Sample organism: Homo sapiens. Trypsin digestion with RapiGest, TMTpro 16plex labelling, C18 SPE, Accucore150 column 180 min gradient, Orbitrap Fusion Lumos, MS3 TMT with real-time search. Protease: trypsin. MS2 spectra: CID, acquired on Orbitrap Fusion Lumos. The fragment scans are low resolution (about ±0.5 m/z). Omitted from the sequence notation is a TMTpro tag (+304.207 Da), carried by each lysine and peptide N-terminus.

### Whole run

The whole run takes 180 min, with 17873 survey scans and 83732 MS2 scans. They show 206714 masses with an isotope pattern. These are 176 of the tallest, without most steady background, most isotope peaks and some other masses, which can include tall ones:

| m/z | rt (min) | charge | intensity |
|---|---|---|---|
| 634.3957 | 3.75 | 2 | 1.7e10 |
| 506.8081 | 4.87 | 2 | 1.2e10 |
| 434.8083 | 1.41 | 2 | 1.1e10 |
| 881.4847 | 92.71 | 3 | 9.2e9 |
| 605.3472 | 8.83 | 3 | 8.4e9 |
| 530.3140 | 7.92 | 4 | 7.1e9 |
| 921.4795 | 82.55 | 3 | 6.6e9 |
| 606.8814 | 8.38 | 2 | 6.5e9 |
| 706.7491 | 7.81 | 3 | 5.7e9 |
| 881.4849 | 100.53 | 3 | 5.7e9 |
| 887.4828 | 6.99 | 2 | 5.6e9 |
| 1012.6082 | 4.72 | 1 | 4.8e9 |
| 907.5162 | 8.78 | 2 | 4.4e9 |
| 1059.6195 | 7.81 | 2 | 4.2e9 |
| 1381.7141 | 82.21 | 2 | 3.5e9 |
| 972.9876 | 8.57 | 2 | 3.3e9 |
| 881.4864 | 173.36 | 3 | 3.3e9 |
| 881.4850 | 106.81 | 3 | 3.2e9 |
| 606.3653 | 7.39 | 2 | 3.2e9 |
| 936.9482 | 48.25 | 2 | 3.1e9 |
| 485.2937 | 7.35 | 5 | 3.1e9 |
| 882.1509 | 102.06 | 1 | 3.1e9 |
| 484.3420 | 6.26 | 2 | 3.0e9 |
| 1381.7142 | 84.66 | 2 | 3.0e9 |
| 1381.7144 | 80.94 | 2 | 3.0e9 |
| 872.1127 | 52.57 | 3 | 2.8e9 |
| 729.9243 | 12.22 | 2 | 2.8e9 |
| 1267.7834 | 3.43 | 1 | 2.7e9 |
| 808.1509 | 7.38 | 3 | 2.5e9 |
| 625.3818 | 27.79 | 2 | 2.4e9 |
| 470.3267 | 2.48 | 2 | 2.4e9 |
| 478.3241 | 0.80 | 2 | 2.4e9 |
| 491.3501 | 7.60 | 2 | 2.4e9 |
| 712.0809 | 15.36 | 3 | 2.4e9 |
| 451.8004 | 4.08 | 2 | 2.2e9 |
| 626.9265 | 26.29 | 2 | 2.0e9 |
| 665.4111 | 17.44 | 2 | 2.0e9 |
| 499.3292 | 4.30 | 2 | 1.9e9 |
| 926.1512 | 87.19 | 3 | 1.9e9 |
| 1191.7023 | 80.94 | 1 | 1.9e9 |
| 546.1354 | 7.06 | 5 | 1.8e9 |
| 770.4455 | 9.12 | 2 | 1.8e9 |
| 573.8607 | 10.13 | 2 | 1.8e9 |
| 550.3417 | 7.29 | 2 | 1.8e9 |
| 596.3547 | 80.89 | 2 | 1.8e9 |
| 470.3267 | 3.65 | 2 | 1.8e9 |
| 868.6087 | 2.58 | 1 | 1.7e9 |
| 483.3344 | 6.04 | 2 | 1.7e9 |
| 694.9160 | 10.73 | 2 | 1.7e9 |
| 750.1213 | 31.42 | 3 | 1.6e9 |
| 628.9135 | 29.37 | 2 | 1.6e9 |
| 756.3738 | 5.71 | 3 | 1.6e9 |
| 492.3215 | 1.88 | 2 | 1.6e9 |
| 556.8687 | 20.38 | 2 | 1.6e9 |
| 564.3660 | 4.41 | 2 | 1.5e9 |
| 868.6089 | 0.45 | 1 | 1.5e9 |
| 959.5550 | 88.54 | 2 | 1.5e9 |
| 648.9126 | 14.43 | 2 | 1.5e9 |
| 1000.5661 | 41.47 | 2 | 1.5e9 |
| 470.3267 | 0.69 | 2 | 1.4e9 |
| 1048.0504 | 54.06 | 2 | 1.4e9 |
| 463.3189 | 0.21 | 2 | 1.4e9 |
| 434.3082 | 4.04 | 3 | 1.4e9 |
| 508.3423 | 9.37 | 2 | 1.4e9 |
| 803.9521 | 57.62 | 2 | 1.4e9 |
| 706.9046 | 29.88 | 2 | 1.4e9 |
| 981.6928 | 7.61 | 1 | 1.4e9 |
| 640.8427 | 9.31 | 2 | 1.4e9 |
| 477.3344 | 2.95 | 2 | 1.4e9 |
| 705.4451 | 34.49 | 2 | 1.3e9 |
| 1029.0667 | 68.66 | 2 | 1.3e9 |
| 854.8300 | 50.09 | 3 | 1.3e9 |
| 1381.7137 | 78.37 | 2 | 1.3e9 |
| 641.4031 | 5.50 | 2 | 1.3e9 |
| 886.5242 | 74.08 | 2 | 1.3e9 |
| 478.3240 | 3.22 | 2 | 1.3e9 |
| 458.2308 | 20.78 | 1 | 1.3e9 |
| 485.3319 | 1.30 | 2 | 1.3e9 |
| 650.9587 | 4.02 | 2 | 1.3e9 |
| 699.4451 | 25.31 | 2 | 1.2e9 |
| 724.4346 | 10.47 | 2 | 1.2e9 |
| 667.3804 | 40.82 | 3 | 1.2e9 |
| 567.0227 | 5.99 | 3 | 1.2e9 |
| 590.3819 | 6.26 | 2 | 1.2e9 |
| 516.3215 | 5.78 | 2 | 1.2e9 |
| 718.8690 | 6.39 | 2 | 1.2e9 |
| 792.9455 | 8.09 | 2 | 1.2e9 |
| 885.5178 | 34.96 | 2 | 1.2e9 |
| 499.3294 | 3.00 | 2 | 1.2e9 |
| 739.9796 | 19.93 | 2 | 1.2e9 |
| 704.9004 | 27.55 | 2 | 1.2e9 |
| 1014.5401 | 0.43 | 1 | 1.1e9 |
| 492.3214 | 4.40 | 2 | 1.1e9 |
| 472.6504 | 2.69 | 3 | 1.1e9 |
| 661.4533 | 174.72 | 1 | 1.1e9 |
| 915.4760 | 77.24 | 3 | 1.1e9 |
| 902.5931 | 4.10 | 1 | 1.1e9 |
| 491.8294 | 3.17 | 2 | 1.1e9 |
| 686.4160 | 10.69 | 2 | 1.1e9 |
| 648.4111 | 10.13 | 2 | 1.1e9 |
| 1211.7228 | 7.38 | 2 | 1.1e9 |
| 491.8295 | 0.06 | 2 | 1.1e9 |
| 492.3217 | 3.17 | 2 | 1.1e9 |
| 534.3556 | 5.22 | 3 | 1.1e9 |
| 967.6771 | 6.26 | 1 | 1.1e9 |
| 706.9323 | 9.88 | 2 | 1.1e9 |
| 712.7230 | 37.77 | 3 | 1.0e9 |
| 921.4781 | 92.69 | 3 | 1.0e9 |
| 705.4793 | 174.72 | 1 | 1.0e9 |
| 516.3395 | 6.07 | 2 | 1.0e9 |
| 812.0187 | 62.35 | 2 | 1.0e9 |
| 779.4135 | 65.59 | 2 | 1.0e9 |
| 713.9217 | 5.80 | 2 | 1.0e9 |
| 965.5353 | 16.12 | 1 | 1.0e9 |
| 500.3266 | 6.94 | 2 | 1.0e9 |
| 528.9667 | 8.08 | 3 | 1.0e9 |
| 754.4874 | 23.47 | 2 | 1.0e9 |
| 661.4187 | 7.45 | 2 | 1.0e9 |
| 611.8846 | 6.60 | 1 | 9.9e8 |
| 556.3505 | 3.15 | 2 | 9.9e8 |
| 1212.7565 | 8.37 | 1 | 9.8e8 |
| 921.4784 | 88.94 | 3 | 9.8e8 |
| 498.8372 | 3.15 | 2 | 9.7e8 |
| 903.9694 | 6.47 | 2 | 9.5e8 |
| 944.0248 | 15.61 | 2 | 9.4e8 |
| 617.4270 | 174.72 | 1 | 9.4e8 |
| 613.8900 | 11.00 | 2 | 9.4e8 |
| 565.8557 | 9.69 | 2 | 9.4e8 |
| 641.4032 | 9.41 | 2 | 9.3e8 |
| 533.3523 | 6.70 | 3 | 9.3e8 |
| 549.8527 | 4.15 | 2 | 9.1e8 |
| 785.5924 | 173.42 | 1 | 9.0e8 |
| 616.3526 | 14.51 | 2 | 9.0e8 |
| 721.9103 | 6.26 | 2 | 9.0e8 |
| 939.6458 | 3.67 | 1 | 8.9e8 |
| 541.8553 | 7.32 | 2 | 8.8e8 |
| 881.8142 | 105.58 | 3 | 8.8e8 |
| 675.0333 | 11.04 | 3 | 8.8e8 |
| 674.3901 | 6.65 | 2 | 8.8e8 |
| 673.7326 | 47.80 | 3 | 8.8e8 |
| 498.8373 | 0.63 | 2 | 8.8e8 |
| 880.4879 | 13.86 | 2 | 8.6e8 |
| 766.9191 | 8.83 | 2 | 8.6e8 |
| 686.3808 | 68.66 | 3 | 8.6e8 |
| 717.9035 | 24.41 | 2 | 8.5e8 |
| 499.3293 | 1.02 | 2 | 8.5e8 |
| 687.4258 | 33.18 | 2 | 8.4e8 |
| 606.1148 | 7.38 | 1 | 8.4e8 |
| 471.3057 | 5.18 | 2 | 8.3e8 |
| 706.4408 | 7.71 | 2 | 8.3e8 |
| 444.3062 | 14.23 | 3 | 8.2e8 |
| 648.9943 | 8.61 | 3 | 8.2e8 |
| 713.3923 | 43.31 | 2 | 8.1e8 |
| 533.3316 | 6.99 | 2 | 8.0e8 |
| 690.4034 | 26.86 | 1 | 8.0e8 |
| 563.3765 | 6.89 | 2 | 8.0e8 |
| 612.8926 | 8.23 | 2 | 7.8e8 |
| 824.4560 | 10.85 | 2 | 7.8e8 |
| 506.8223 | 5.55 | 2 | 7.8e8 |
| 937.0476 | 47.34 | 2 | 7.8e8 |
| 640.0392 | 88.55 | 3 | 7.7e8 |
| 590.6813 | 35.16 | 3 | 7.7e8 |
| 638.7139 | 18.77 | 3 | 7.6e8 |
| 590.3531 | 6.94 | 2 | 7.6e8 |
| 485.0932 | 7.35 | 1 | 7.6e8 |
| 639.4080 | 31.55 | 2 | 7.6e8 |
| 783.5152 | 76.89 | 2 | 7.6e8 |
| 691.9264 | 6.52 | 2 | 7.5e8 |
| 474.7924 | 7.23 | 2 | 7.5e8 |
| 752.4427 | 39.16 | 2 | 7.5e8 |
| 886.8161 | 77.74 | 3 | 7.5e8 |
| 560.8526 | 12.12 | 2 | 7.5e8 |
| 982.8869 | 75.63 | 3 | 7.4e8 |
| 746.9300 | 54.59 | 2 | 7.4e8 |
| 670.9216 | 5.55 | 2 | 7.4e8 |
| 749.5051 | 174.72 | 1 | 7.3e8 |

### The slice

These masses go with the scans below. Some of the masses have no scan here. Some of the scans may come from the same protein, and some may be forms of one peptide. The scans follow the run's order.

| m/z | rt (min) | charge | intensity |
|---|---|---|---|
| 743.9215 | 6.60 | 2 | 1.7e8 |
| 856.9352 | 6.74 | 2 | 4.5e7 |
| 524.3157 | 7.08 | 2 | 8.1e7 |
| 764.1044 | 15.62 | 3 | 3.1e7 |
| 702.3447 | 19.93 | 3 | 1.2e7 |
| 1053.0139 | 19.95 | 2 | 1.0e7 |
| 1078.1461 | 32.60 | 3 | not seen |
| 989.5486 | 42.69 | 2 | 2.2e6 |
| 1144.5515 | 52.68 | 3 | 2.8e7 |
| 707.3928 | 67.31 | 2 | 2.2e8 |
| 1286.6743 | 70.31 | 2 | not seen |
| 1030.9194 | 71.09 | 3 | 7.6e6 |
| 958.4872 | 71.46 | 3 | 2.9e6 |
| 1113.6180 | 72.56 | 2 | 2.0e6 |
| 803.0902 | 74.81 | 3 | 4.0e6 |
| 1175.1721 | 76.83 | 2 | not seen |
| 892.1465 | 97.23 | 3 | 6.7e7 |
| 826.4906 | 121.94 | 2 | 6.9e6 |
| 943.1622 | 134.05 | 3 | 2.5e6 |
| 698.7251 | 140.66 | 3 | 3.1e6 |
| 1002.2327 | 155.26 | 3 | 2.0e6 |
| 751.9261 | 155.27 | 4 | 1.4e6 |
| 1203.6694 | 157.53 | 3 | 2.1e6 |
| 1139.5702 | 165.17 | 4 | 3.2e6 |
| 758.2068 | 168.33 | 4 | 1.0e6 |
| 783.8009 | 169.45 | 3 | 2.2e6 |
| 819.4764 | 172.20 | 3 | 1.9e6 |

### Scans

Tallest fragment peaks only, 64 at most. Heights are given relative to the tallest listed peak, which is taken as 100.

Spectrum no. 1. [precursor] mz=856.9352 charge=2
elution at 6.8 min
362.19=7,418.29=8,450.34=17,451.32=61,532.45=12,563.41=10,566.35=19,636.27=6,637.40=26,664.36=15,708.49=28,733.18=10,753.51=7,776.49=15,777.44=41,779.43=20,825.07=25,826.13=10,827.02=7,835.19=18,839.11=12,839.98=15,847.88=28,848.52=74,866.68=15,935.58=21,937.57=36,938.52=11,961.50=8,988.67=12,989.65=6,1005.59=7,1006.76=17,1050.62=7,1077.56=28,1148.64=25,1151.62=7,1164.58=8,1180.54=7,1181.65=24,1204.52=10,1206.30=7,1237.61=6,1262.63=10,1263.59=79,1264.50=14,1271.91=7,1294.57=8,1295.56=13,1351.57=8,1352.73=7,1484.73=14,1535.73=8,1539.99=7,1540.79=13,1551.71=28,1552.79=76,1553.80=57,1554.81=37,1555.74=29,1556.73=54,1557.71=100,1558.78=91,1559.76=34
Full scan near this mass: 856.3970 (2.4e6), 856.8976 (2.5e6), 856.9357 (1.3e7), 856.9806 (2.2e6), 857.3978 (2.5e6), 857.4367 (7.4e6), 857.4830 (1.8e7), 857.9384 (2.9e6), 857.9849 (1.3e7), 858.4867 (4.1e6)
Peak assignments: {"362.19": "b1", "418.29": "y3-NH3", "532.45": "y4", "847.88": "p-H2O++", "961.50": "b10", "1180.54": "y12", "1181.65": "b12", "1237.61": "y13", "1294.57": "y14", "1351.57": "y15", "1352.73": "y15 M+1"}
Possible sequences: {"GGGGGGSGGIGYPYPR": "strong"}
From: Heterogeneous nuclear ribonucleoprotein U (HNRNPU, Q00839)

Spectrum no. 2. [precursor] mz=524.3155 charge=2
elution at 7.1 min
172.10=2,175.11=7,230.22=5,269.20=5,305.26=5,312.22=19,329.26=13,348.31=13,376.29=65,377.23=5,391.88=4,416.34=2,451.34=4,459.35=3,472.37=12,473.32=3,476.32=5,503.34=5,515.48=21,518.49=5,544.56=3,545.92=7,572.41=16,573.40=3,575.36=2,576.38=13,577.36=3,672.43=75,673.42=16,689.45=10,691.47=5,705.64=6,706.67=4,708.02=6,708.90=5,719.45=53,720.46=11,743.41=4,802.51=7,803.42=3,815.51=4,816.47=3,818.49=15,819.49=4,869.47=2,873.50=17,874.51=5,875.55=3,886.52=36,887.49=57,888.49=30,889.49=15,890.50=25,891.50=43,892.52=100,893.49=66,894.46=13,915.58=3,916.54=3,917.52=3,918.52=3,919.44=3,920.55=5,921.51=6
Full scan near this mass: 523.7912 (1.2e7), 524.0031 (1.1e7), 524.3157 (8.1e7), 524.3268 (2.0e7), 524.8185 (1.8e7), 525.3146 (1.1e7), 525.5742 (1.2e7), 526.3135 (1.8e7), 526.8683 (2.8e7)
Peak assignments: {"175.11": "y1", "312.22": "y3-NH3", "329.26": "y3", "348.31": "a1", "376.29": "b1", "377.23": "b1 M+1", "459.35": "y4-NH3", "473.32": "b2", "476.32": "y4", "515.48": "p-H2O++", "572.41": "b3", "573.40": "b3 M+1", "575.36": "y5", "672.43": "y6", "673.42": "y6 M+1", "691.47": "a4", "719.45": "b4", "720.46": "b4 M+1", "873.50": "b6", "874.51": "b6 M+1"}
Possible sequences: {"APVFPGR": "very strong"}
From: Heterogeneous nuclear ribonucleoprotein U (HNRNPU, Q00839)

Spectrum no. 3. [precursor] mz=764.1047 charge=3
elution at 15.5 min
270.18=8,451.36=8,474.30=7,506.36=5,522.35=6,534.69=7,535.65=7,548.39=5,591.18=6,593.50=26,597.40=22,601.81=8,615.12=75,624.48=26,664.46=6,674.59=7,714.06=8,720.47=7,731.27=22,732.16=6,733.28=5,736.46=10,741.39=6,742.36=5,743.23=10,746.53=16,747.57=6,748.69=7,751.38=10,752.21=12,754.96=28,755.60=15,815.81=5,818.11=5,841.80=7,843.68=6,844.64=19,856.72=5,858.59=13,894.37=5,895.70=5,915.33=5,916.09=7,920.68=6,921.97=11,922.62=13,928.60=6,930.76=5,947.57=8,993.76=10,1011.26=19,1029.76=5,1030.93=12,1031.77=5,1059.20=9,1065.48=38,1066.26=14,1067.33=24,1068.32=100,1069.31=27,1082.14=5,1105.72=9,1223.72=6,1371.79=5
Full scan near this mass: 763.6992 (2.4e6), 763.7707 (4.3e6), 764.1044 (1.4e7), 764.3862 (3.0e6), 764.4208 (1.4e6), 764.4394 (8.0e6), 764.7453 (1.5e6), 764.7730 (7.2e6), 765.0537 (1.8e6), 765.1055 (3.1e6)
Peak assignments: no assignments
Possible sequences: no peptide assigned

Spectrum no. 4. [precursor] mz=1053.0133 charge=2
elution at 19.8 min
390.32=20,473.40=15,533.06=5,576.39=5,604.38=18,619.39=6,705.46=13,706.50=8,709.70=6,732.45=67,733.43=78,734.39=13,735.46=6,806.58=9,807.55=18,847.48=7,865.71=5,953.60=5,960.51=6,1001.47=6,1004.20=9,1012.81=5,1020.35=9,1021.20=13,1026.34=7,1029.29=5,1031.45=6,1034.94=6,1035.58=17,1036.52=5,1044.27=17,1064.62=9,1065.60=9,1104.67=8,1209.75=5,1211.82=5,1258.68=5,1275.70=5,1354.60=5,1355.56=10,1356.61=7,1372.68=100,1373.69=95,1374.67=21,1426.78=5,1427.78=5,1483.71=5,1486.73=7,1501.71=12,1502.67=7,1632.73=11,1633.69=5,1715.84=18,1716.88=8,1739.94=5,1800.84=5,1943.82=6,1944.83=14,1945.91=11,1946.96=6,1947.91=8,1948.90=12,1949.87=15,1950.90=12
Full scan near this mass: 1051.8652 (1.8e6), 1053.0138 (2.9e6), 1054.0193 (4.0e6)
Peak assignments: {"390.32": "y4", "473.40": "b2", "576.39": "a3", "604.38": "b3", "619.39": "y7", "705.46": "a4", "732.45": "y8", "733.43": "b4", "734.39": "b4 M+1", "847.48": "y9", "960.51": "y10", "1001.47": "b7", "1044.27": "p-H2O++", "1104.67": "y12", "1258.68": "b10", "1275.70": "y14", "1354.60": "y15-H2O", "1355.56": "y15-NH3 or b11-H2O", "1372.68": "y15", "1483.71": "y16-H2O", "1486.73": "b12", "1501.71": "y16", "1502.67": "y16 M+1", "1632.73": "y17", "1633.69": "y17 M+1", "1715.84": "b15", "1716.88": "b15 M+1"}
Possible sequences: {"PAMEPGNGSLDLGGDSAGR": "very strong"}
From: Heterogeneous nuclear ribonucleoprotein U (HNRNPU, Q00839)

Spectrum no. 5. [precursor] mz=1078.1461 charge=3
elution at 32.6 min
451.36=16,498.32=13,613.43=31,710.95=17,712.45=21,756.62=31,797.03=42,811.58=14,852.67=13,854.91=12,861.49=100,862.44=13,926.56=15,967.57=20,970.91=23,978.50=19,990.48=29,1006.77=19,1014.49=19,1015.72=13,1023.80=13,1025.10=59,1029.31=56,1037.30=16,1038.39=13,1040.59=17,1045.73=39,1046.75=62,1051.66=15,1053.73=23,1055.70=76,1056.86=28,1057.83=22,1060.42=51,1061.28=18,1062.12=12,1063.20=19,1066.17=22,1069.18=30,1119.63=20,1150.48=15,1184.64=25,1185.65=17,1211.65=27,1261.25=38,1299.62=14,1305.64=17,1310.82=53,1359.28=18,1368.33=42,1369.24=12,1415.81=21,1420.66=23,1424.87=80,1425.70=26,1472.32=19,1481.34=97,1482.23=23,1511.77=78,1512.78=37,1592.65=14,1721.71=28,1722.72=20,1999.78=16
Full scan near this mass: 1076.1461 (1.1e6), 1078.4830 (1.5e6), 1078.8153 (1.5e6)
Peak assignments: {"498.32": "y4", "613.43": "y5", "710.95": "b11++", "712.45": "y6", "756.62": "y14++", "797.03": "b13++", "811.58": "y7", "861.49": "b14++", "926.56": "y8", "967.57": "b16++", "990.48": "b7", "1025.10": "b17++", "1029.31": "y19++", "1040.59": "y9", "1053.73": "b18++", "1119.63": "b8", "1184.64": "y11", "1185.65": "y11 M+1", "1211.65": "b21++", "1261.25": "b22++", "1299.62": "y12", "1305.64": "b10", "1310.82": "b23++", "1359.28": "b24-H2O++", "1368.33": "b24++", "1415.81": "b25-H2O++", "1420.66": "b11", "1424.87": "b25++", "1472.32": "b26-H2O++", "1481.34": "b26++", "1511.77": "y14", "1512.78": "y14 M+1", "1592.65": "b13", "1721.71": "b14", "1722.72": "b14 M+1"}
Possible sequences: {"HSTSGTDEGEDGDEPDDGSNDVVDLLPR": "very strong"}
From: Cytoskeleton-associated protein 5 (CKAP5, Q14008)

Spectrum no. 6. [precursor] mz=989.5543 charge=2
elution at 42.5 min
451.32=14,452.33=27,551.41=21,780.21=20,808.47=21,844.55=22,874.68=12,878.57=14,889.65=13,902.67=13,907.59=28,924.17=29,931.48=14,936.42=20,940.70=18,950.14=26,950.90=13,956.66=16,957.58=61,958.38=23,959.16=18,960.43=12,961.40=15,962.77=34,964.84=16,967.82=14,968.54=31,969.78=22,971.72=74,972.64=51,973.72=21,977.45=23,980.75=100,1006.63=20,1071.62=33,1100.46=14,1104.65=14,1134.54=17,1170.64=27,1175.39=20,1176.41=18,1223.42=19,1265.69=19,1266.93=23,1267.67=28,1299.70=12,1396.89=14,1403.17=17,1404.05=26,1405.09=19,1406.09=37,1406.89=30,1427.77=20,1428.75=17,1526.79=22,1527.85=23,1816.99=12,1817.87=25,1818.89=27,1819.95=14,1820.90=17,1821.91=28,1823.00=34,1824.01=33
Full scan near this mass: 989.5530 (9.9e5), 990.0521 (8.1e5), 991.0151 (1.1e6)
Peak assignments: {"452.33": "b1", "551.41": "b2", "808.47": "b4", "844.55": "y8", "907.59": "b5", "980.75": "p-H2O++", "1006.63": "b6", "1071.62": "y10", "1134.54": "b7", "1170.64": "y11", "1299.70": "y12", "1427.77": "y13", "1428.75": "y13 M+1", "1526.79": "y14", "1527.85": "y14 M+1"}
Possible sequences: {"FVQEVVQSQQVAVGR": "very strong"}
From: Rho guanine nucleotide exchange factor 1 (ARHGEF1, Q92888)

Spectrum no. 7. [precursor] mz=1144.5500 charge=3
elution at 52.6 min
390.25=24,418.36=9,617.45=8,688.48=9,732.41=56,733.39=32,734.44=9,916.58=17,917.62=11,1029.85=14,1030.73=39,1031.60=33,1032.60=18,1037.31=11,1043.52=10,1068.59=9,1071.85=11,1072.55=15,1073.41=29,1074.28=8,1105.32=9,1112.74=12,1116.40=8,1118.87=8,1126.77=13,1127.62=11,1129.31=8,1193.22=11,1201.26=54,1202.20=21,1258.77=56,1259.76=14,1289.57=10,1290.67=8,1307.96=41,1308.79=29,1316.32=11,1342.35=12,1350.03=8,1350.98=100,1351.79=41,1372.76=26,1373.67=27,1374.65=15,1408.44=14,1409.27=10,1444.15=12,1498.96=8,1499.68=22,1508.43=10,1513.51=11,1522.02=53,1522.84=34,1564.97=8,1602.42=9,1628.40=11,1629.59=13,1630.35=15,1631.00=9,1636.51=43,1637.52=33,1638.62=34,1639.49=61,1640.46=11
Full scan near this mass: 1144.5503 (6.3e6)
Peak assignments: {"390.25": "y4", "418.36": "b1", "617.45": "b3", "688.48": "b4", "732.41": "y8", "733.39": "y8 M+1", "916.58": "b6", "917.62": "b6 M+1", "1029.85": "b17++", "1071.85": "y23++", "1193.22": "b21++", "1201.26": "y25++", "1258.77": "y26++", "1289.57": "b9", "1290.67": "b9 M+1", "1316.32": "y27++", "1350.98": "b24++", "1372.76": "y28++", "1373.67": "y15", "1374.65": "y15 M+1", "1408.44": "y29++", "1498.96": "y31-H2O++", "1522.02": "b28++", "1629.59": "b31++", "1631.00": "b13"}
Possible sequences: {"LQAALDDEEAGGRPAMEPGN[Deamidated]GSLDLGGDSAGR": "weak"}
From: Heterogeneous nuclear ribonucleoprotein U (HNRNPU, Q00839), if the peptide is right

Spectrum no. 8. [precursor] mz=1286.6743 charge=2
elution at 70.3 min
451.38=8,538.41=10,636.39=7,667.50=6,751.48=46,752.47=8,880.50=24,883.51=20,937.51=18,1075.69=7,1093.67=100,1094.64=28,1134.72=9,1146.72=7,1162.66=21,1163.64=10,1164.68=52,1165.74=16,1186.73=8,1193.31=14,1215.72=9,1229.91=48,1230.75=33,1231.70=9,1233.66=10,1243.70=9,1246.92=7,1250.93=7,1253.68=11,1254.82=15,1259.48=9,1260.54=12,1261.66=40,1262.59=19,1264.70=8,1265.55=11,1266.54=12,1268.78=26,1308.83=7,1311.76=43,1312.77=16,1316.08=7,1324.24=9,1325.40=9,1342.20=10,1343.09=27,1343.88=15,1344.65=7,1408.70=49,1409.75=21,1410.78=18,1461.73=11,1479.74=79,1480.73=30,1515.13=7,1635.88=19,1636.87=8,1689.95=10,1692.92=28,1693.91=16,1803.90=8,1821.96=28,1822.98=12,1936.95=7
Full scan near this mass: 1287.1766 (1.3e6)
Peak assignments: {"451.38": "y1", "538.41": "y2", "636.39": "b3", "667.50": "y3", "751.48": "b4", "752.47": "b4 M+1", "880.50": "b5", "883.51": "y5", "937.51": "b6", "1075.69": "y7-H2O", "1093.67": "y7", "1094.64": "y7 M+1", "1146.72": "y8-H2O", "1162.66": "b8", "1163.64": "b8 M+1", "1164.68": "y8", "1165.74": "y8 M+1", "1233.66": "a9", "1243.70": "b9-H2O", "1261.66": "b9", "1262.59": "b9 M+1", "1311.76": "y9", "1312.77": "y9 M+1", "1408.70": "b10", "1409.75": "b10 M+1", "1410.78": "y10", "1461.73": "b11-H2O", "1479.74": "b11", "1480.73": "b11 M+1", "1635.88": "y12", "1636.87": "y12 M+1", "1689.95": "b13", "1692.92": "y13", "1693.91": "y13 M+1", "1803.90": "y14-H2O", "1821.96": "y14", "1822.98": "y14 M+1", "1936.95": "y15"}
Possible sequences: {"TVMDEGPQVFAPLSEESK": "very strong"}
From: Centromere/kinetochore protein zw10 homolog (ZW10, O43264)

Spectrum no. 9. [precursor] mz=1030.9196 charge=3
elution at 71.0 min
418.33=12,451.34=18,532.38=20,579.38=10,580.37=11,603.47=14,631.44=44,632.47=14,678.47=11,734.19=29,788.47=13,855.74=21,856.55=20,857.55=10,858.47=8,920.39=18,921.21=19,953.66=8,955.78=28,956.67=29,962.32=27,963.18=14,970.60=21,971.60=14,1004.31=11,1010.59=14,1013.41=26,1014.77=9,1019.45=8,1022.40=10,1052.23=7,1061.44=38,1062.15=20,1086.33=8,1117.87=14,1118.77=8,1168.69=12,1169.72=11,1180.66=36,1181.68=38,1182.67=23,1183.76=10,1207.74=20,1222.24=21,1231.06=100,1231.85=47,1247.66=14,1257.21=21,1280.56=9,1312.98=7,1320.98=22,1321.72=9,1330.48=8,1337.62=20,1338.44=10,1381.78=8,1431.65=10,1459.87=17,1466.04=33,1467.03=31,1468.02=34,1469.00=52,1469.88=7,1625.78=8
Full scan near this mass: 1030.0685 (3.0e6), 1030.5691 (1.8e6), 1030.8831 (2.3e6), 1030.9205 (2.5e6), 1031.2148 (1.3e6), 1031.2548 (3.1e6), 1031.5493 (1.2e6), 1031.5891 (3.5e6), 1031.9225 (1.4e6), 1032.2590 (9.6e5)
Peak assignments: {"418.33": "b1", "451.34": "y1", "532.38": "b2", "579.38": "y2", "603.47": "a3", "631.44": "b3", "632.47": "b3 M+1", "678.47": "y3", "734.19": "y7++", "920.39": "y5", "962.32": "y11++", "970.60": "b6", "971.60": "b6 M+1", "1052.23": "y13-H2O++", "1061.44": "y13++", "1086.33": "b14++", "1117.87": "y14++", "1168.69": "b8", "1169.72": "b8 M+1", "1231.06": "y16++", "1247.66": "b17-H2O++ or b9-H2O", "1280.56": "y17++", "1320.98": "b18++", "1337.62": "y18++"}
Possible sequences: {"INVPELPTPDEDNKLEVQK": "very strong"}
From: Centromere/kinetochore protein zw10 homolog (ZW10, O43264)

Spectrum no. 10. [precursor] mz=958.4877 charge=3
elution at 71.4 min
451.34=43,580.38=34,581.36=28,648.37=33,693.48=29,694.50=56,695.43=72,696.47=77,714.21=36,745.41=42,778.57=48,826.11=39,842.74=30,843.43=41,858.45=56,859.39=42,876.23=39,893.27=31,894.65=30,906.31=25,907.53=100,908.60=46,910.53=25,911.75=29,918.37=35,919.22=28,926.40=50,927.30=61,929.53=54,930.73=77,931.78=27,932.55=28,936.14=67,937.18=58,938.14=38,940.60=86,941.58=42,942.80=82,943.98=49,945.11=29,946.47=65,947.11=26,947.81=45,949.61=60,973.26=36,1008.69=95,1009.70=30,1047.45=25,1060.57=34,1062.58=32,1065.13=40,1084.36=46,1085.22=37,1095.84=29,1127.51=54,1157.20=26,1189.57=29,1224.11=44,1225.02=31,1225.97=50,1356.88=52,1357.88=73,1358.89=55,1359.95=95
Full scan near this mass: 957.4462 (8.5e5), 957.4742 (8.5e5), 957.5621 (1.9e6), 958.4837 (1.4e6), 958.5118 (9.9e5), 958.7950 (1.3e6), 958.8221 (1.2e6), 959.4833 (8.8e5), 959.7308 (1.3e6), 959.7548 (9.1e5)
Peak assignments: {"648.37": "b7++", "745.41": "y6", "778.57": "b9++", "843.43": "b10++", "858.45": "y7", "907.53": "b11++", "929.53": "y8", "973.26": "b12++", "1008.69": "b13++", "1060.57": "y9", "1065.13": "b14++", "1189.57": "y10"}
Possible sequences: {"AKEEASAMEEEMALAEEQLR": "very strong"}
From: Pre-mRNA-splicing factor ATP-dependent RNA helicase PRP16 (DHX38, Q92620)

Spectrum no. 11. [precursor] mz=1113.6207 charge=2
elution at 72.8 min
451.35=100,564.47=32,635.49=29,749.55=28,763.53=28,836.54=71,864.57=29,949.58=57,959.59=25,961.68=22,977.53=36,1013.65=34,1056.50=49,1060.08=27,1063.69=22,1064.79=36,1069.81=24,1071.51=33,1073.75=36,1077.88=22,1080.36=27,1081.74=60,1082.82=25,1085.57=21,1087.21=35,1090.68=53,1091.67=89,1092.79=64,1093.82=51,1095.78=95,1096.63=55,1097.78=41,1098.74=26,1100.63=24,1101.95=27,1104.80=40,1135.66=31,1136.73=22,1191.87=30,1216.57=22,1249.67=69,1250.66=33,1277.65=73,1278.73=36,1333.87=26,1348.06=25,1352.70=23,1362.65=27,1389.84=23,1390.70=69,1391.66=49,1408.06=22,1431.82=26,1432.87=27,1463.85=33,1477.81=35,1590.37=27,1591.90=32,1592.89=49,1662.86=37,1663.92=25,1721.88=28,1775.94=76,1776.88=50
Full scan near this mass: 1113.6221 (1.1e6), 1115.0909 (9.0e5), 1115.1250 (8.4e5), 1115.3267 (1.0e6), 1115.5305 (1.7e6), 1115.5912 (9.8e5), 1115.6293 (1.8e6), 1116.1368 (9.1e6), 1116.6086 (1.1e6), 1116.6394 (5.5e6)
Peak assignments: {"451.35": "y1", "564.47": "y2", "635.49": "y3", "749.55": "y4", "763.53": "b4", "836.54": "y5", "864.57": "b5", "949.58": "y6", "959.59": "b6-H2O", "977.53": "b6", "1091.67": "b7", "1092.79": "b7 M+1", "1104.80": "p-H2O++", "1135.66": "y7", "1136.73": "y7 M+1", "1249.67": "y8", "1250.66": "y8 M+1", "1277.65": "b8", "1278.73": "b8 M+1", "1362.65": "y9 or a9", "1390.70": "b9", "1391.66": "b9 M+1", "1463.85": "y10", "1477.81": "b10", "1591.90": "b11", "1592.89": "y11", "1662.86": "b12", "1663.92": "b12 M+1", "1775.94": "b13", "1776.88": "b13 M+1"}
Possible sequences: {"NQSETLNWLSNAIK": "very strong"}
From: Cytoskeleton-associated protein 5 (CKAP5, Q14008)

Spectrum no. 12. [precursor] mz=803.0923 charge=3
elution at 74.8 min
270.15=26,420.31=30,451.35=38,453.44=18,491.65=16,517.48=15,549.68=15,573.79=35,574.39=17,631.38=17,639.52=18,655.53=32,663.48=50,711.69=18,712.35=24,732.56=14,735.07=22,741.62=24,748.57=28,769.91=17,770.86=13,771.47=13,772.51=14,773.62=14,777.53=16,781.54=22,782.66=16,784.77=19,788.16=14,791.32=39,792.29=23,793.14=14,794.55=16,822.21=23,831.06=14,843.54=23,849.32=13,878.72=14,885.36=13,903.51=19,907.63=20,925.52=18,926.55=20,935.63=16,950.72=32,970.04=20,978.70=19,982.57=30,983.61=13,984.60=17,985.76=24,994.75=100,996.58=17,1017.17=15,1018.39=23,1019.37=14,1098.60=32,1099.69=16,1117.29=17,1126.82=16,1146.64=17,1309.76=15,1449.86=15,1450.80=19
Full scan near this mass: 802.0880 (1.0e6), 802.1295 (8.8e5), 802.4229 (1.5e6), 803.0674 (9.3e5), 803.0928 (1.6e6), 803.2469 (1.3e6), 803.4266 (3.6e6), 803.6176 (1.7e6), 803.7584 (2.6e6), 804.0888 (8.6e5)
Peak assignments: {"549.68": "y10++", "573.79": "b8++", "631.38": "y11++", "655.53": "b9++", "903.51": "b14++", "1098.60": "y10", "1099.69": "y10 M+1", "1117.29": "b18++", "1146.64": "b8", "1309.76": "b9"}
Possible sequences: {"IGMDALQIYPISQANANQR": "weak"}
From: Pre-mRNA-splicing factor ATP-dependent RNA helicase PRP16 (DHX38, Q92620), if the peptide is right

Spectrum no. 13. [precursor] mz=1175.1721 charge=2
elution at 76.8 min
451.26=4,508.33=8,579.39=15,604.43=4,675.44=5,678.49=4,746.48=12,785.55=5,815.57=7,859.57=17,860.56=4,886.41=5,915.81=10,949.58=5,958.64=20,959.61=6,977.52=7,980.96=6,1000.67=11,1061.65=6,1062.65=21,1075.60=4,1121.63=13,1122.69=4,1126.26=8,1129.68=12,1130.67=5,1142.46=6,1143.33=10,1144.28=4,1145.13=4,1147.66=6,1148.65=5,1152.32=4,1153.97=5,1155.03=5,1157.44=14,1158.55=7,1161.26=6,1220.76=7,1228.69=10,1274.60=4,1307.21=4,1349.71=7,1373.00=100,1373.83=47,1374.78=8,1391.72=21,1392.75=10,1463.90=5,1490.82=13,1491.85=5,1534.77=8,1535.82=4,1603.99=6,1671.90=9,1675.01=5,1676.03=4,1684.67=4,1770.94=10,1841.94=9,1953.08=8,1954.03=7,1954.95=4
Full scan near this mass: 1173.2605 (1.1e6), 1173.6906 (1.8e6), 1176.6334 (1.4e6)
Peak assignments: {"451.26": "y1", "508.33": "y2", "579.39": "y3", "604.43": "b3", "675.44": "b4", "678.49": "y4", "746.48": "b5", "815.57": "y5", "859.57": "b6", "860.56": "b6 M+1", "886.41": "y6", "958.64": "b7", "959.61": "b7 M+1", "1000.67": "y7", "1121.63": "b8", "1122.69": "b8 M+1", "1129.68": "y8", "1130.67": "y8 M+1", "1220.76": "b9", "1228.69": "y9", "1349.71": "b10", "1391.72": "y10", "1392.75": "y10 M+1", "1463.90": "b11", "1490.82": "y11", "1491.85": "y11 M+1", "1534.77": "b12", "1535.82": "b12 M+1", "1603.99": "y12", "1671.90": "b13", "1675.01": "y13", "1676.03": "y13 M+1", "1770.94": "b14", "1841.94": "b15"}
Possible sequences: {"GLEAALVYVENAHVAGK": "very strong"}
From: Cytoskeleton-associated protein 5 (CKAP5, Q14008)

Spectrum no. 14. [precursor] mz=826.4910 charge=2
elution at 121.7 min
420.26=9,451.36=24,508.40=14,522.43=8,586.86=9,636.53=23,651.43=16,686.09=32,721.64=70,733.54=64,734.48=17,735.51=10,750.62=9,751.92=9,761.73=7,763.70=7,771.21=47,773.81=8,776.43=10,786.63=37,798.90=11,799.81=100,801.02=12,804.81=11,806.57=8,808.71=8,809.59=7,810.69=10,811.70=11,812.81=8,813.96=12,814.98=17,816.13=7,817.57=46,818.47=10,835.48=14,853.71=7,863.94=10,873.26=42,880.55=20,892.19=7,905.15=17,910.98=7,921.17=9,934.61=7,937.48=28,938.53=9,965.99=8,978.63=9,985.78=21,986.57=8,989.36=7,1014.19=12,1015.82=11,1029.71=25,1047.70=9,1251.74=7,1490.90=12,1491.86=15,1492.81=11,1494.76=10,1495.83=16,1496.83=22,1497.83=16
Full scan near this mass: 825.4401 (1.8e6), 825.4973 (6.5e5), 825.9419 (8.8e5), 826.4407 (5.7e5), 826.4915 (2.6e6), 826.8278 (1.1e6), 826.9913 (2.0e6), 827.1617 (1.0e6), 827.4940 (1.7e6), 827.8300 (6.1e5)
Peak assignments: {"835.48": "b5", "934.61": "b6", "1029.71": "b7-H2O", "1047.70": "b7", "1251.74": "b9"}
Possible sequences: {"SLNTDVLFGLLR": "weak", "ENLRTPWK": "very weak"}
More than one sequence is compatible with the scan.
From: Pre-mRNA-splicing factor ATP-dependent RNA helicase PRP16 (DHX38, Q92620), if the peptide is right

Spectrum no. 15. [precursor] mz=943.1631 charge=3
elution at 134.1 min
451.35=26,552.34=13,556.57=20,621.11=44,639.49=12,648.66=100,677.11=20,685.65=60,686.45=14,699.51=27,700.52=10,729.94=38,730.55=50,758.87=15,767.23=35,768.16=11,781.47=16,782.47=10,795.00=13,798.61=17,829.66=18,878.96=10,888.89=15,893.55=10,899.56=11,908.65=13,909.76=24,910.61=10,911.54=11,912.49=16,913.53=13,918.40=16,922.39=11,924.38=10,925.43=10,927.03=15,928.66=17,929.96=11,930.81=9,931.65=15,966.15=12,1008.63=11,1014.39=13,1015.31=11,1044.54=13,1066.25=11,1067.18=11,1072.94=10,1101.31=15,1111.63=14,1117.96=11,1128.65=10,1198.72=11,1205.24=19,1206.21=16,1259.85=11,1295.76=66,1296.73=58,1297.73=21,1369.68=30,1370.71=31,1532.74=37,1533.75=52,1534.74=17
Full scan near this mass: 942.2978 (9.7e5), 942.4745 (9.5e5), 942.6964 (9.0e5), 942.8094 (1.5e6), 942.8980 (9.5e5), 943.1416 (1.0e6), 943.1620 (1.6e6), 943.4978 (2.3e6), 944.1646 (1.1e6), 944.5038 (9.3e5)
Peak assignments: {"451.35": "y1", "552.34": "y2", "556.57": "y7++", "621.11": "b8++", "648.66": "y9++", "685.65": "b9++", "699.51": "y3", "700.52": "y3 M+1", "729.94": "y10++", "767.23": "b10++", "781.47": "b4", "782.47": "b4 M+1", "798.61": "y4", "912.49": "b5", "1111.63": "y7", "1198.72": "y8", "1295.76": "y9", "1296.73": "y9 M+1", "1369.68": "b9", "1370.71": "b9 M+1", "1532.74": "b10"}
Possible sequences: {"FESIMTNLEYPSPSEVFTK": "very strong"}
From: Centromere/kinetochore protein zw10 homolog (ZW10, O43264)

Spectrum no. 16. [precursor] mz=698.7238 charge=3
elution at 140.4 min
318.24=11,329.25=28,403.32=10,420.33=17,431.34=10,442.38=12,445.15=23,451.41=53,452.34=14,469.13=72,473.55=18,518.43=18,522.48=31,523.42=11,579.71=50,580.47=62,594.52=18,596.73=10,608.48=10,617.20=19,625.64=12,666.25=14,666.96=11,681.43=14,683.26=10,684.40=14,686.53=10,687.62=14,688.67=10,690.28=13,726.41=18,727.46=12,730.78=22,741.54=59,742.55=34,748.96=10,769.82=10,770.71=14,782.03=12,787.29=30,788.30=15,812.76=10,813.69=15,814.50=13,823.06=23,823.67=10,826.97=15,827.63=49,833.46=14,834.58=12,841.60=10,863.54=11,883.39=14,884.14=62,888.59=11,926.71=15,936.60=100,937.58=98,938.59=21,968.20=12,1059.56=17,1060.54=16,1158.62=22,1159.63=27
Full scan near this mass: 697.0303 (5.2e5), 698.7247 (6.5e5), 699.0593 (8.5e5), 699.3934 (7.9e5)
Peak assignments: {"329.25": "y3", "442.38": "y4", "469.13": "y8++", "518.43": "y9++", "579.71": "b8++ or y5", "594.52": "b3", "726.41": "y6", "741.54": "b4", "742.55": "b4 M+1", "826.97": "b12++", "883.39": "b13++", "888.59": "b5", "936.60": "y8", "1059.56": "b7", "1158.62": "b8"}
Possible sequences: {"FAAFFGNVPIFHIPGR": "very strong"}
From: Pre-mRNA-splicing factor ATP-dependent RNA helicase PRP16 (DHX38, Q92620)

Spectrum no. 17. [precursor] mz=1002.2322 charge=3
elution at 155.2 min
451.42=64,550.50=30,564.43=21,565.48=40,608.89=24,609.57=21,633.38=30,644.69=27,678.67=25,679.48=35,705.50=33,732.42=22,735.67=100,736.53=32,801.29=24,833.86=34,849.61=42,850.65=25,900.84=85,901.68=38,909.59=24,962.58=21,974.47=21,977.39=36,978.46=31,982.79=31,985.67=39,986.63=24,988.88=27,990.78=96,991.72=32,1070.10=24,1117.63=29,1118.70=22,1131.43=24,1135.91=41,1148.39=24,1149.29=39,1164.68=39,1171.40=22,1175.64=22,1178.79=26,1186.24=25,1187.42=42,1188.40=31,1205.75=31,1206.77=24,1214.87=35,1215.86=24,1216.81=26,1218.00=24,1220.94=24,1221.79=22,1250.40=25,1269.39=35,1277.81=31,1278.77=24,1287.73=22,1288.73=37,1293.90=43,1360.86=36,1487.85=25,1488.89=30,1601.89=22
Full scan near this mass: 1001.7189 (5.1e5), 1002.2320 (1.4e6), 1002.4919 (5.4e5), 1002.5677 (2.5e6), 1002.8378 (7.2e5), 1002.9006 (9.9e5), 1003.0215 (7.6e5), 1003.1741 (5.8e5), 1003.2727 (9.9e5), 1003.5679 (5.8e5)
Peak assignments: {"451.42": "y1", "564.43": "a3", "565.48": "y2", "608.89": "b9++", "644.69": "b10++", "678.67": "y3", "705.50": "b4", "735.67": "y4 or b12-H2O++", "801.29": "b13++", "849.61": "y5", "850.65": "y5 M+1", "900.84": "b15++", "1117.63": "b8", "1118.70": "b8 M+1", "1135.91": "b19++", "1205.75": "y8", "1206.77": "y8 M+1", "1216.81": "b9", "1218.00": "b9 M+1", "1220.94": "b21++", "1277.81": "b22++", "1287.73": "b10", "1487.85": "b12"}
Possible sequences: {"ASELPVSEVASILQADLQNGLNK": "very strong"}
From: Calcium-transporting ATPase type 2C member 1 (ATP2C1, P98194)

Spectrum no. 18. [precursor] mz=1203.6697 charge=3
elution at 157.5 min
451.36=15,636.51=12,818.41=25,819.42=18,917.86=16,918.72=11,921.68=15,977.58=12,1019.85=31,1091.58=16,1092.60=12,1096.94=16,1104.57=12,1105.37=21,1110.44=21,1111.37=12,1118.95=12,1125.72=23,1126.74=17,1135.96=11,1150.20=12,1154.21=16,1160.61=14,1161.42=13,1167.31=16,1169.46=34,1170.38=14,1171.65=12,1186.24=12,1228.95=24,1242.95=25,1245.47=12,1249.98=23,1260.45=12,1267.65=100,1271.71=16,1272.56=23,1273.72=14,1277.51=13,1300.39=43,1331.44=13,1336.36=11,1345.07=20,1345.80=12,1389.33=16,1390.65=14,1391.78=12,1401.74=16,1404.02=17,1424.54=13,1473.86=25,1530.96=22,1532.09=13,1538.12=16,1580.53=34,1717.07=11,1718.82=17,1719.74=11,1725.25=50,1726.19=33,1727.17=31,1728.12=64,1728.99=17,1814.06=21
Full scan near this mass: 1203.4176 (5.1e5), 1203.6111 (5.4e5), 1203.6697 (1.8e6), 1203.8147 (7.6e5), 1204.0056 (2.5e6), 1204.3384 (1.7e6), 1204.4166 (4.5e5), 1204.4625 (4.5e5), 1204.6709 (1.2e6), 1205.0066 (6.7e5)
Compared with scan 11, the neutral mass is about 1382.76 Da heavier. The peaks in common include scan 11's b6, b7, b8, b9 and y1.
Peak assignments: {"451.36": "y1", "921.68": "y6", "977.58": "b6", "1091.58": "b7", "1092.60": "b7 M+1", "1104.57": "b14++", "1110.44": "y15++", "1125.72": "y8", "1126.74": "y8 M+1", "1169.46": "b15++", "1242.95": "b16++", "1272.56": "y9", "1273.72": "y9 M+1", "1277.51": "b8", "1345.07": "b18++", "1390.65": "b9", "1391.78": "b9 M+1", "1401.74": "y10"}
Possible sequences: {"NQSETLNWLSNAIKEFGFSGLNVK": "strong"}
From: Cytoskeleton-associated protein 5 (CKAP5, Q14008)

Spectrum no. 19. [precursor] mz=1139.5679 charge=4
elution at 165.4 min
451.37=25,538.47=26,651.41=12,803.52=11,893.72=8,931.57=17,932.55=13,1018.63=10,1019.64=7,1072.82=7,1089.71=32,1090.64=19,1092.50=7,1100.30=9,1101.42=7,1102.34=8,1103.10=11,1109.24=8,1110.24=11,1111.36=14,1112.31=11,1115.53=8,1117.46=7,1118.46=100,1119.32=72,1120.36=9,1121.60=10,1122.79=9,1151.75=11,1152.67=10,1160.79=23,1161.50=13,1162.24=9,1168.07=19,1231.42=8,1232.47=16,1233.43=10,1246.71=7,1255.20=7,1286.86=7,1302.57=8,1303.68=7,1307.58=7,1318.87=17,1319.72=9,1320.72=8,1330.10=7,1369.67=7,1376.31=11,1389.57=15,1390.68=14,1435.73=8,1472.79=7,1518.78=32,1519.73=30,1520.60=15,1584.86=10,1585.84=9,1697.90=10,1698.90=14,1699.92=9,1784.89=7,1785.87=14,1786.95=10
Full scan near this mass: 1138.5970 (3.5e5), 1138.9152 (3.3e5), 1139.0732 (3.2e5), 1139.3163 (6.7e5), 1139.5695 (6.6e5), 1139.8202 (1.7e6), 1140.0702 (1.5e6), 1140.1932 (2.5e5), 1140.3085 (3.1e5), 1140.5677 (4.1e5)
Peak assignments: {"451.37": "y1", "538.47": "y2", "651.41": "y3", "803.52": "b4", "893.72": "y5", "1118.46": "y17++", "1232.47": "y19++", "1330.10": "b24++", "1518.78": "y26++"}
Possible sequences: {"LEQQQ[Deamidated]SAGGDAEGGGDDGDEVPQIDAYELLEAVEILSK": "very weak", "LEQQQSAGGDAEGGGDDGDEVPQIDAYELLEAVEILSK picked at isotope +1": "very weak", "LEQQQSAGGDAEGGGDDGDEVPQ[Deamidated]IDAYELLEAVEILSK": "very weak", "LEQQ[Deamidated]QSAGGDAEGGGDDGDEVPQIDAYELLEAVEILSK": "very weak"}
From: Cytoskeleton-associated protein 5 (CKAP5, Q14008), if the peptide is right

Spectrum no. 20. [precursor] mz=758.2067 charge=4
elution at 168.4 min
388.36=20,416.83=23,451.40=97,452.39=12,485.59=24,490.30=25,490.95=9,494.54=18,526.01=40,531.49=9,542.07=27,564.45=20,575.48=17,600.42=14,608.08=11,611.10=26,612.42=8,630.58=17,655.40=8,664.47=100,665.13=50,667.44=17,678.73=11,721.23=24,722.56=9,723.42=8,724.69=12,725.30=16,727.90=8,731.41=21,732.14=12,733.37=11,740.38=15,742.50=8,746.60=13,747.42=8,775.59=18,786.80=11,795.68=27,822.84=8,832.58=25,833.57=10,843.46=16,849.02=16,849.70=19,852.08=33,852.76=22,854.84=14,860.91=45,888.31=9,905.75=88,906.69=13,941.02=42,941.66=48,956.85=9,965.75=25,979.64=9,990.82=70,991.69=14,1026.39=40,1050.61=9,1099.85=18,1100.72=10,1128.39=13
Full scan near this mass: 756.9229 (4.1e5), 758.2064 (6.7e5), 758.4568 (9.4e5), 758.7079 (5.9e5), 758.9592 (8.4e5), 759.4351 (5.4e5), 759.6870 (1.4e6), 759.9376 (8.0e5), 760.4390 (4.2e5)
Peak assignments: {"451.40": "y1", "452.39": "y1 M+1", "526.01": "y7++", "531.49": "b2", "564.45": "y2", "575.48": "y8++", "611.10": "y9++", "612.42": "b3-H2O", "630.58": "b3", "731.41": "y11++", "775.59": "y4", "795.68": "y12++", "832.58": "y5", "833.57": "y5 M+1", "849.02": "b12++", "852.08": "y13++", "905.75": "b13++", "941.02": "b14++", "965.75": "y15++", "979.64": "y6", "990.82": "b15++", "1026.39": "b16++", "1050.61": "y7", "1099.85": "b17++"}
Possible sequences: {"ILVQQTLNILQQLAVAM[Oxidation]GPNIK": "very strong"}
From: Cytoskeleton-associated protein 5 (CKAP5, Q14008)

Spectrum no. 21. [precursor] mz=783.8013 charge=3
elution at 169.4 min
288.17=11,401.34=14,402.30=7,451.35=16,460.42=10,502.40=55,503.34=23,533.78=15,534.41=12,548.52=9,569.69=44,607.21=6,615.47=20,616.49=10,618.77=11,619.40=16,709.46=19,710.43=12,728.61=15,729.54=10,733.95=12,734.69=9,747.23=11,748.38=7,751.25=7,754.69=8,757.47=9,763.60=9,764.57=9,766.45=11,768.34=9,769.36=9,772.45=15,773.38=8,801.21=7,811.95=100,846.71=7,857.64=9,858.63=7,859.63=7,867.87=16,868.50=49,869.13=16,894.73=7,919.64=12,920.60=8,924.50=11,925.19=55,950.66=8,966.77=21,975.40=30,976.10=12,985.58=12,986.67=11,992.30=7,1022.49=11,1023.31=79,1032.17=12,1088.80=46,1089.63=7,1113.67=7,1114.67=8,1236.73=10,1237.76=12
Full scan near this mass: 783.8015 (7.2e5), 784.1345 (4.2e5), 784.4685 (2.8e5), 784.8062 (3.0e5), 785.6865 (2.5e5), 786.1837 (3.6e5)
Peak assignments: {"288.17": "y2", "401.34": "y3", "502.40": "y4", "503.34": "y4 M+1", "548.52": "y9-H2O++", "607.21": "y10++", "615.47": "y5", "616.49": "y5 M+1", "618.77": "b8++", "709.46": "b3", "728.61": "y6", "747.23": "b10++", "763.60": "y13-H2O++", "772.45": "y13++", "811.95": "b11++", "857.64": "y7", "858.63": "y7 M+1", "919.64": "b5", "920.60": "b5 M+1", "924.50": "b13++", "975.40": "b14++", "985.58": "y8", "1113.67": "y9", "1236.73": "b8"}
Possible sequences: {"QYLPIFAVQQELLTIIR": "very strong"}
From: Pre-mRNA-splicing factor ATP-dependent RNA helicase PRP16 (DHX38, Q92620)

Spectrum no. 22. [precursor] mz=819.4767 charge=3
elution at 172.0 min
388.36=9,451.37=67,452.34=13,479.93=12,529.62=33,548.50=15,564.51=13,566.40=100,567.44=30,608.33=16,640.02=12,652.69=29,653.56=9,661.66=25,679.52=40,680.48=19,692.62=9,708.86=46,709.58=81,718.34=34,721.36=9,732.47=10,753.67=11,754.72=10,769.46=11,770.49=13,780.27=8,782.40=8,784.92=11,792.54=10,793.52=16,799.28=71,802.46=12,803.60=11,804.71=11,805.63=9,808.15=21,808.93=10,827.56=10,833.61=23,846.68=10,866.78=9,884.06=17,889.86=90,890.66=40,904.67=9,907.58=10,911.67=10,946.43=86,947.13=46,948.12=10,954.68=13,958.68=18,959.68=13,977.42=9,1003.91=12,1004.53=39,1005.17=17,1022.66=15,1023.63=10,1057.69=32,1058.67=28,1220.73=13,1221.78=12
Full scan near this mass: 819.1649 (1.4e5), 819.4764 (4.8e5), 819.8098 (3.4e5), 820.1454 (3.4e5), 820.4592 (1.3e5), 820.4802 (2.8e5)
Peak assignments: {"451.37": "y1", "452.34": "y1 M+1", "566.40": "y2", "567.44": "y2 M+1", "661.66": "b9++", "679.52": "y3", "680.48": "y3 M+1", "718.34": "b10++", "732.47": "b4", "792.54": "y4", "827.56": "b5-H2O", "889.86": "b13++", "907.58": "y5", "946.43": "b14++", "958.68": "b6", "959.68": "b6 M+1", "1022.66": "y6", "1023.63": "y6 M+1", "1057.69": "b7", "1220.73": "b8", "1221.78": "b8 M+1"}
Possible sequences: {"ADIQLLVYTIDDLIDK": "very strong"}
From: Palmitoyl-protein thioesterase ABHD10, mitochondrial (ABHD10, Q9NUJ1)

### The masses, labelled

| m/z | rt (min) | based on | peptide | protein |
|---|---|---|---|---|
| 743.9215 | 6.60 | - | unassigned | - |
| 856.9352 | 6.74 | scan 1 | GGGGGGSGGIGYPYPR | HNRNPU |
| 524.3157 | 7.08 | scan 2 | APVFPGR | HNRNPU |
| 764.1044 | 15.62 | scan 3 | unassigned | - |
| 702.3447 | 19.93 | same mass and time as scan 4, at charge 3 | PAMEPGNGSLDLGGDSAGR | HNRNPU |
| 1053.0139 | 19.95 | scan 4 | PAMEPGNGSLDLGGDSAGR | HNRNPU |
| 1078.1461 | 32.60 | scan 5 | HSTSGTDEGEDGDEPDDGSNDVVDLLPR | CKAP5 |
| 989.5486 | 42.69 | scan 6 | FVQEVVQSQQVAVGR | ARHGEF1 |
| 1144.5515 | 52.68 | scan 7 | LQAALDDEEAGGRPAMEPGN[Deamidated]GSLDLGGDSAGR (only a guess) | HNRNPU, if the peptide is right |
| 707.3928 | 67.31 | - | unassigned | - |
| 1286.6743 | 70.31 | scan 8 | TVMDEGPQVFAPLSEESK | ZW10 |
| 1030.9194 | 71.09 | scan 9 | INVPELPTPDEDNKLEVQK | ZW10 |
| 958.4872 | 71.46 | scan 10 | AKEEASAMEEEMALAEEQLR | DHX38 |
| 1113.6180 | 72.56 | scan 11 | NQSETLNWLSNAIK | CKAP5 |
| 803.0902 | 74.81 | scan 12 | IGMDALQIYPISQANANQR (uncertain) | DHX38, if the peptide is right |
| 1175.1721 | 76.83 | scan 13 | GLEAALVYVENAHVAGK | CKAP5 |
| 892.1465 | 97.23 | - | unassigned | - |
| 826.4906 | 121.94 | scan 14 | SLNTDVLFGLLR (uncertain) | DHX38, if the peptide is right |
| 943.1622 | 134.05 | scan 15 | FESIMTNLEYPSPSEVFTK | ZW10 |
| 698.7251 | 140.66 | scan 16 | FAAFFGNVPIFHIPGR | DHX38 |
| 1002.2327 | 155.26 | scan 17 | ASELPVSEVASILQADLQNGLNK | ATP2C1 |
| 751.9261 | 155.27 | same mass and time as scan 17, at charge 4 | ASELPVSEVASILQADLQNGLNK | ATP2C1 |
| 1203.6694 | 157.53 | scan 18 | NQSETLNWLSNAIKEFGFSGLNVK | CKAP5 |
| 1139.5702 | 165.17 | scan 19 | LEQQQ[Deamidated]SAGGDAEGGGDDGDEVPQIDAYELLEAVEILSK (only a guess) | CKAP5, if the peptide is right |
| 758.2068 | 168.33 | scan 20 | ILVQQTLNILQQLAVAM[Oxidation]GPNIK | CKAP5 |
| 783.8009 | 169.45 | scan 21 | QYLPIFAVQQELLTIIR | DHX38 |
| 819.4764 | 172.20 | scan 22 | ADIQLLVYTIDDLIDK | ABHD10 |

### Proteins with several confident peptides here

- Scans 1, 2 and 4: 3 peptides of Heterogeneous nuclear ribonucleoprotein U (HNRNPU, Q00839). These scans cover residues 51-69 and 740-762 of its 825 residues. Scan 7 may belong here too.
- Scans 5, 11, 13, 18 and 20: 5 peptides of Cytoskeleton-associated protein 5 (CKAP5, Q14008). These scans cover residues 68-84, 731-754, 827-854 and 915-936 of its 2032 residues. Scan 19 may belong here too.
- Scans 8, 9 and 15: 3 peptides of Centromere/kinetochore protein zw10 homolog (ZW10, O43264). These scans cover residues 277-295, 431-449 and 688-705 of its 779 residues.
- Scans 10, 16 and 21: 3 peptides of Pre-mRNA-splicing factor ATP-dependent RNA helicase PRP16 (DHX38, Q92620). These scans cover residues 530-546, 692-707 and 1165-1184 of its 1227 residues. Scans 12 and 14 may belong here too.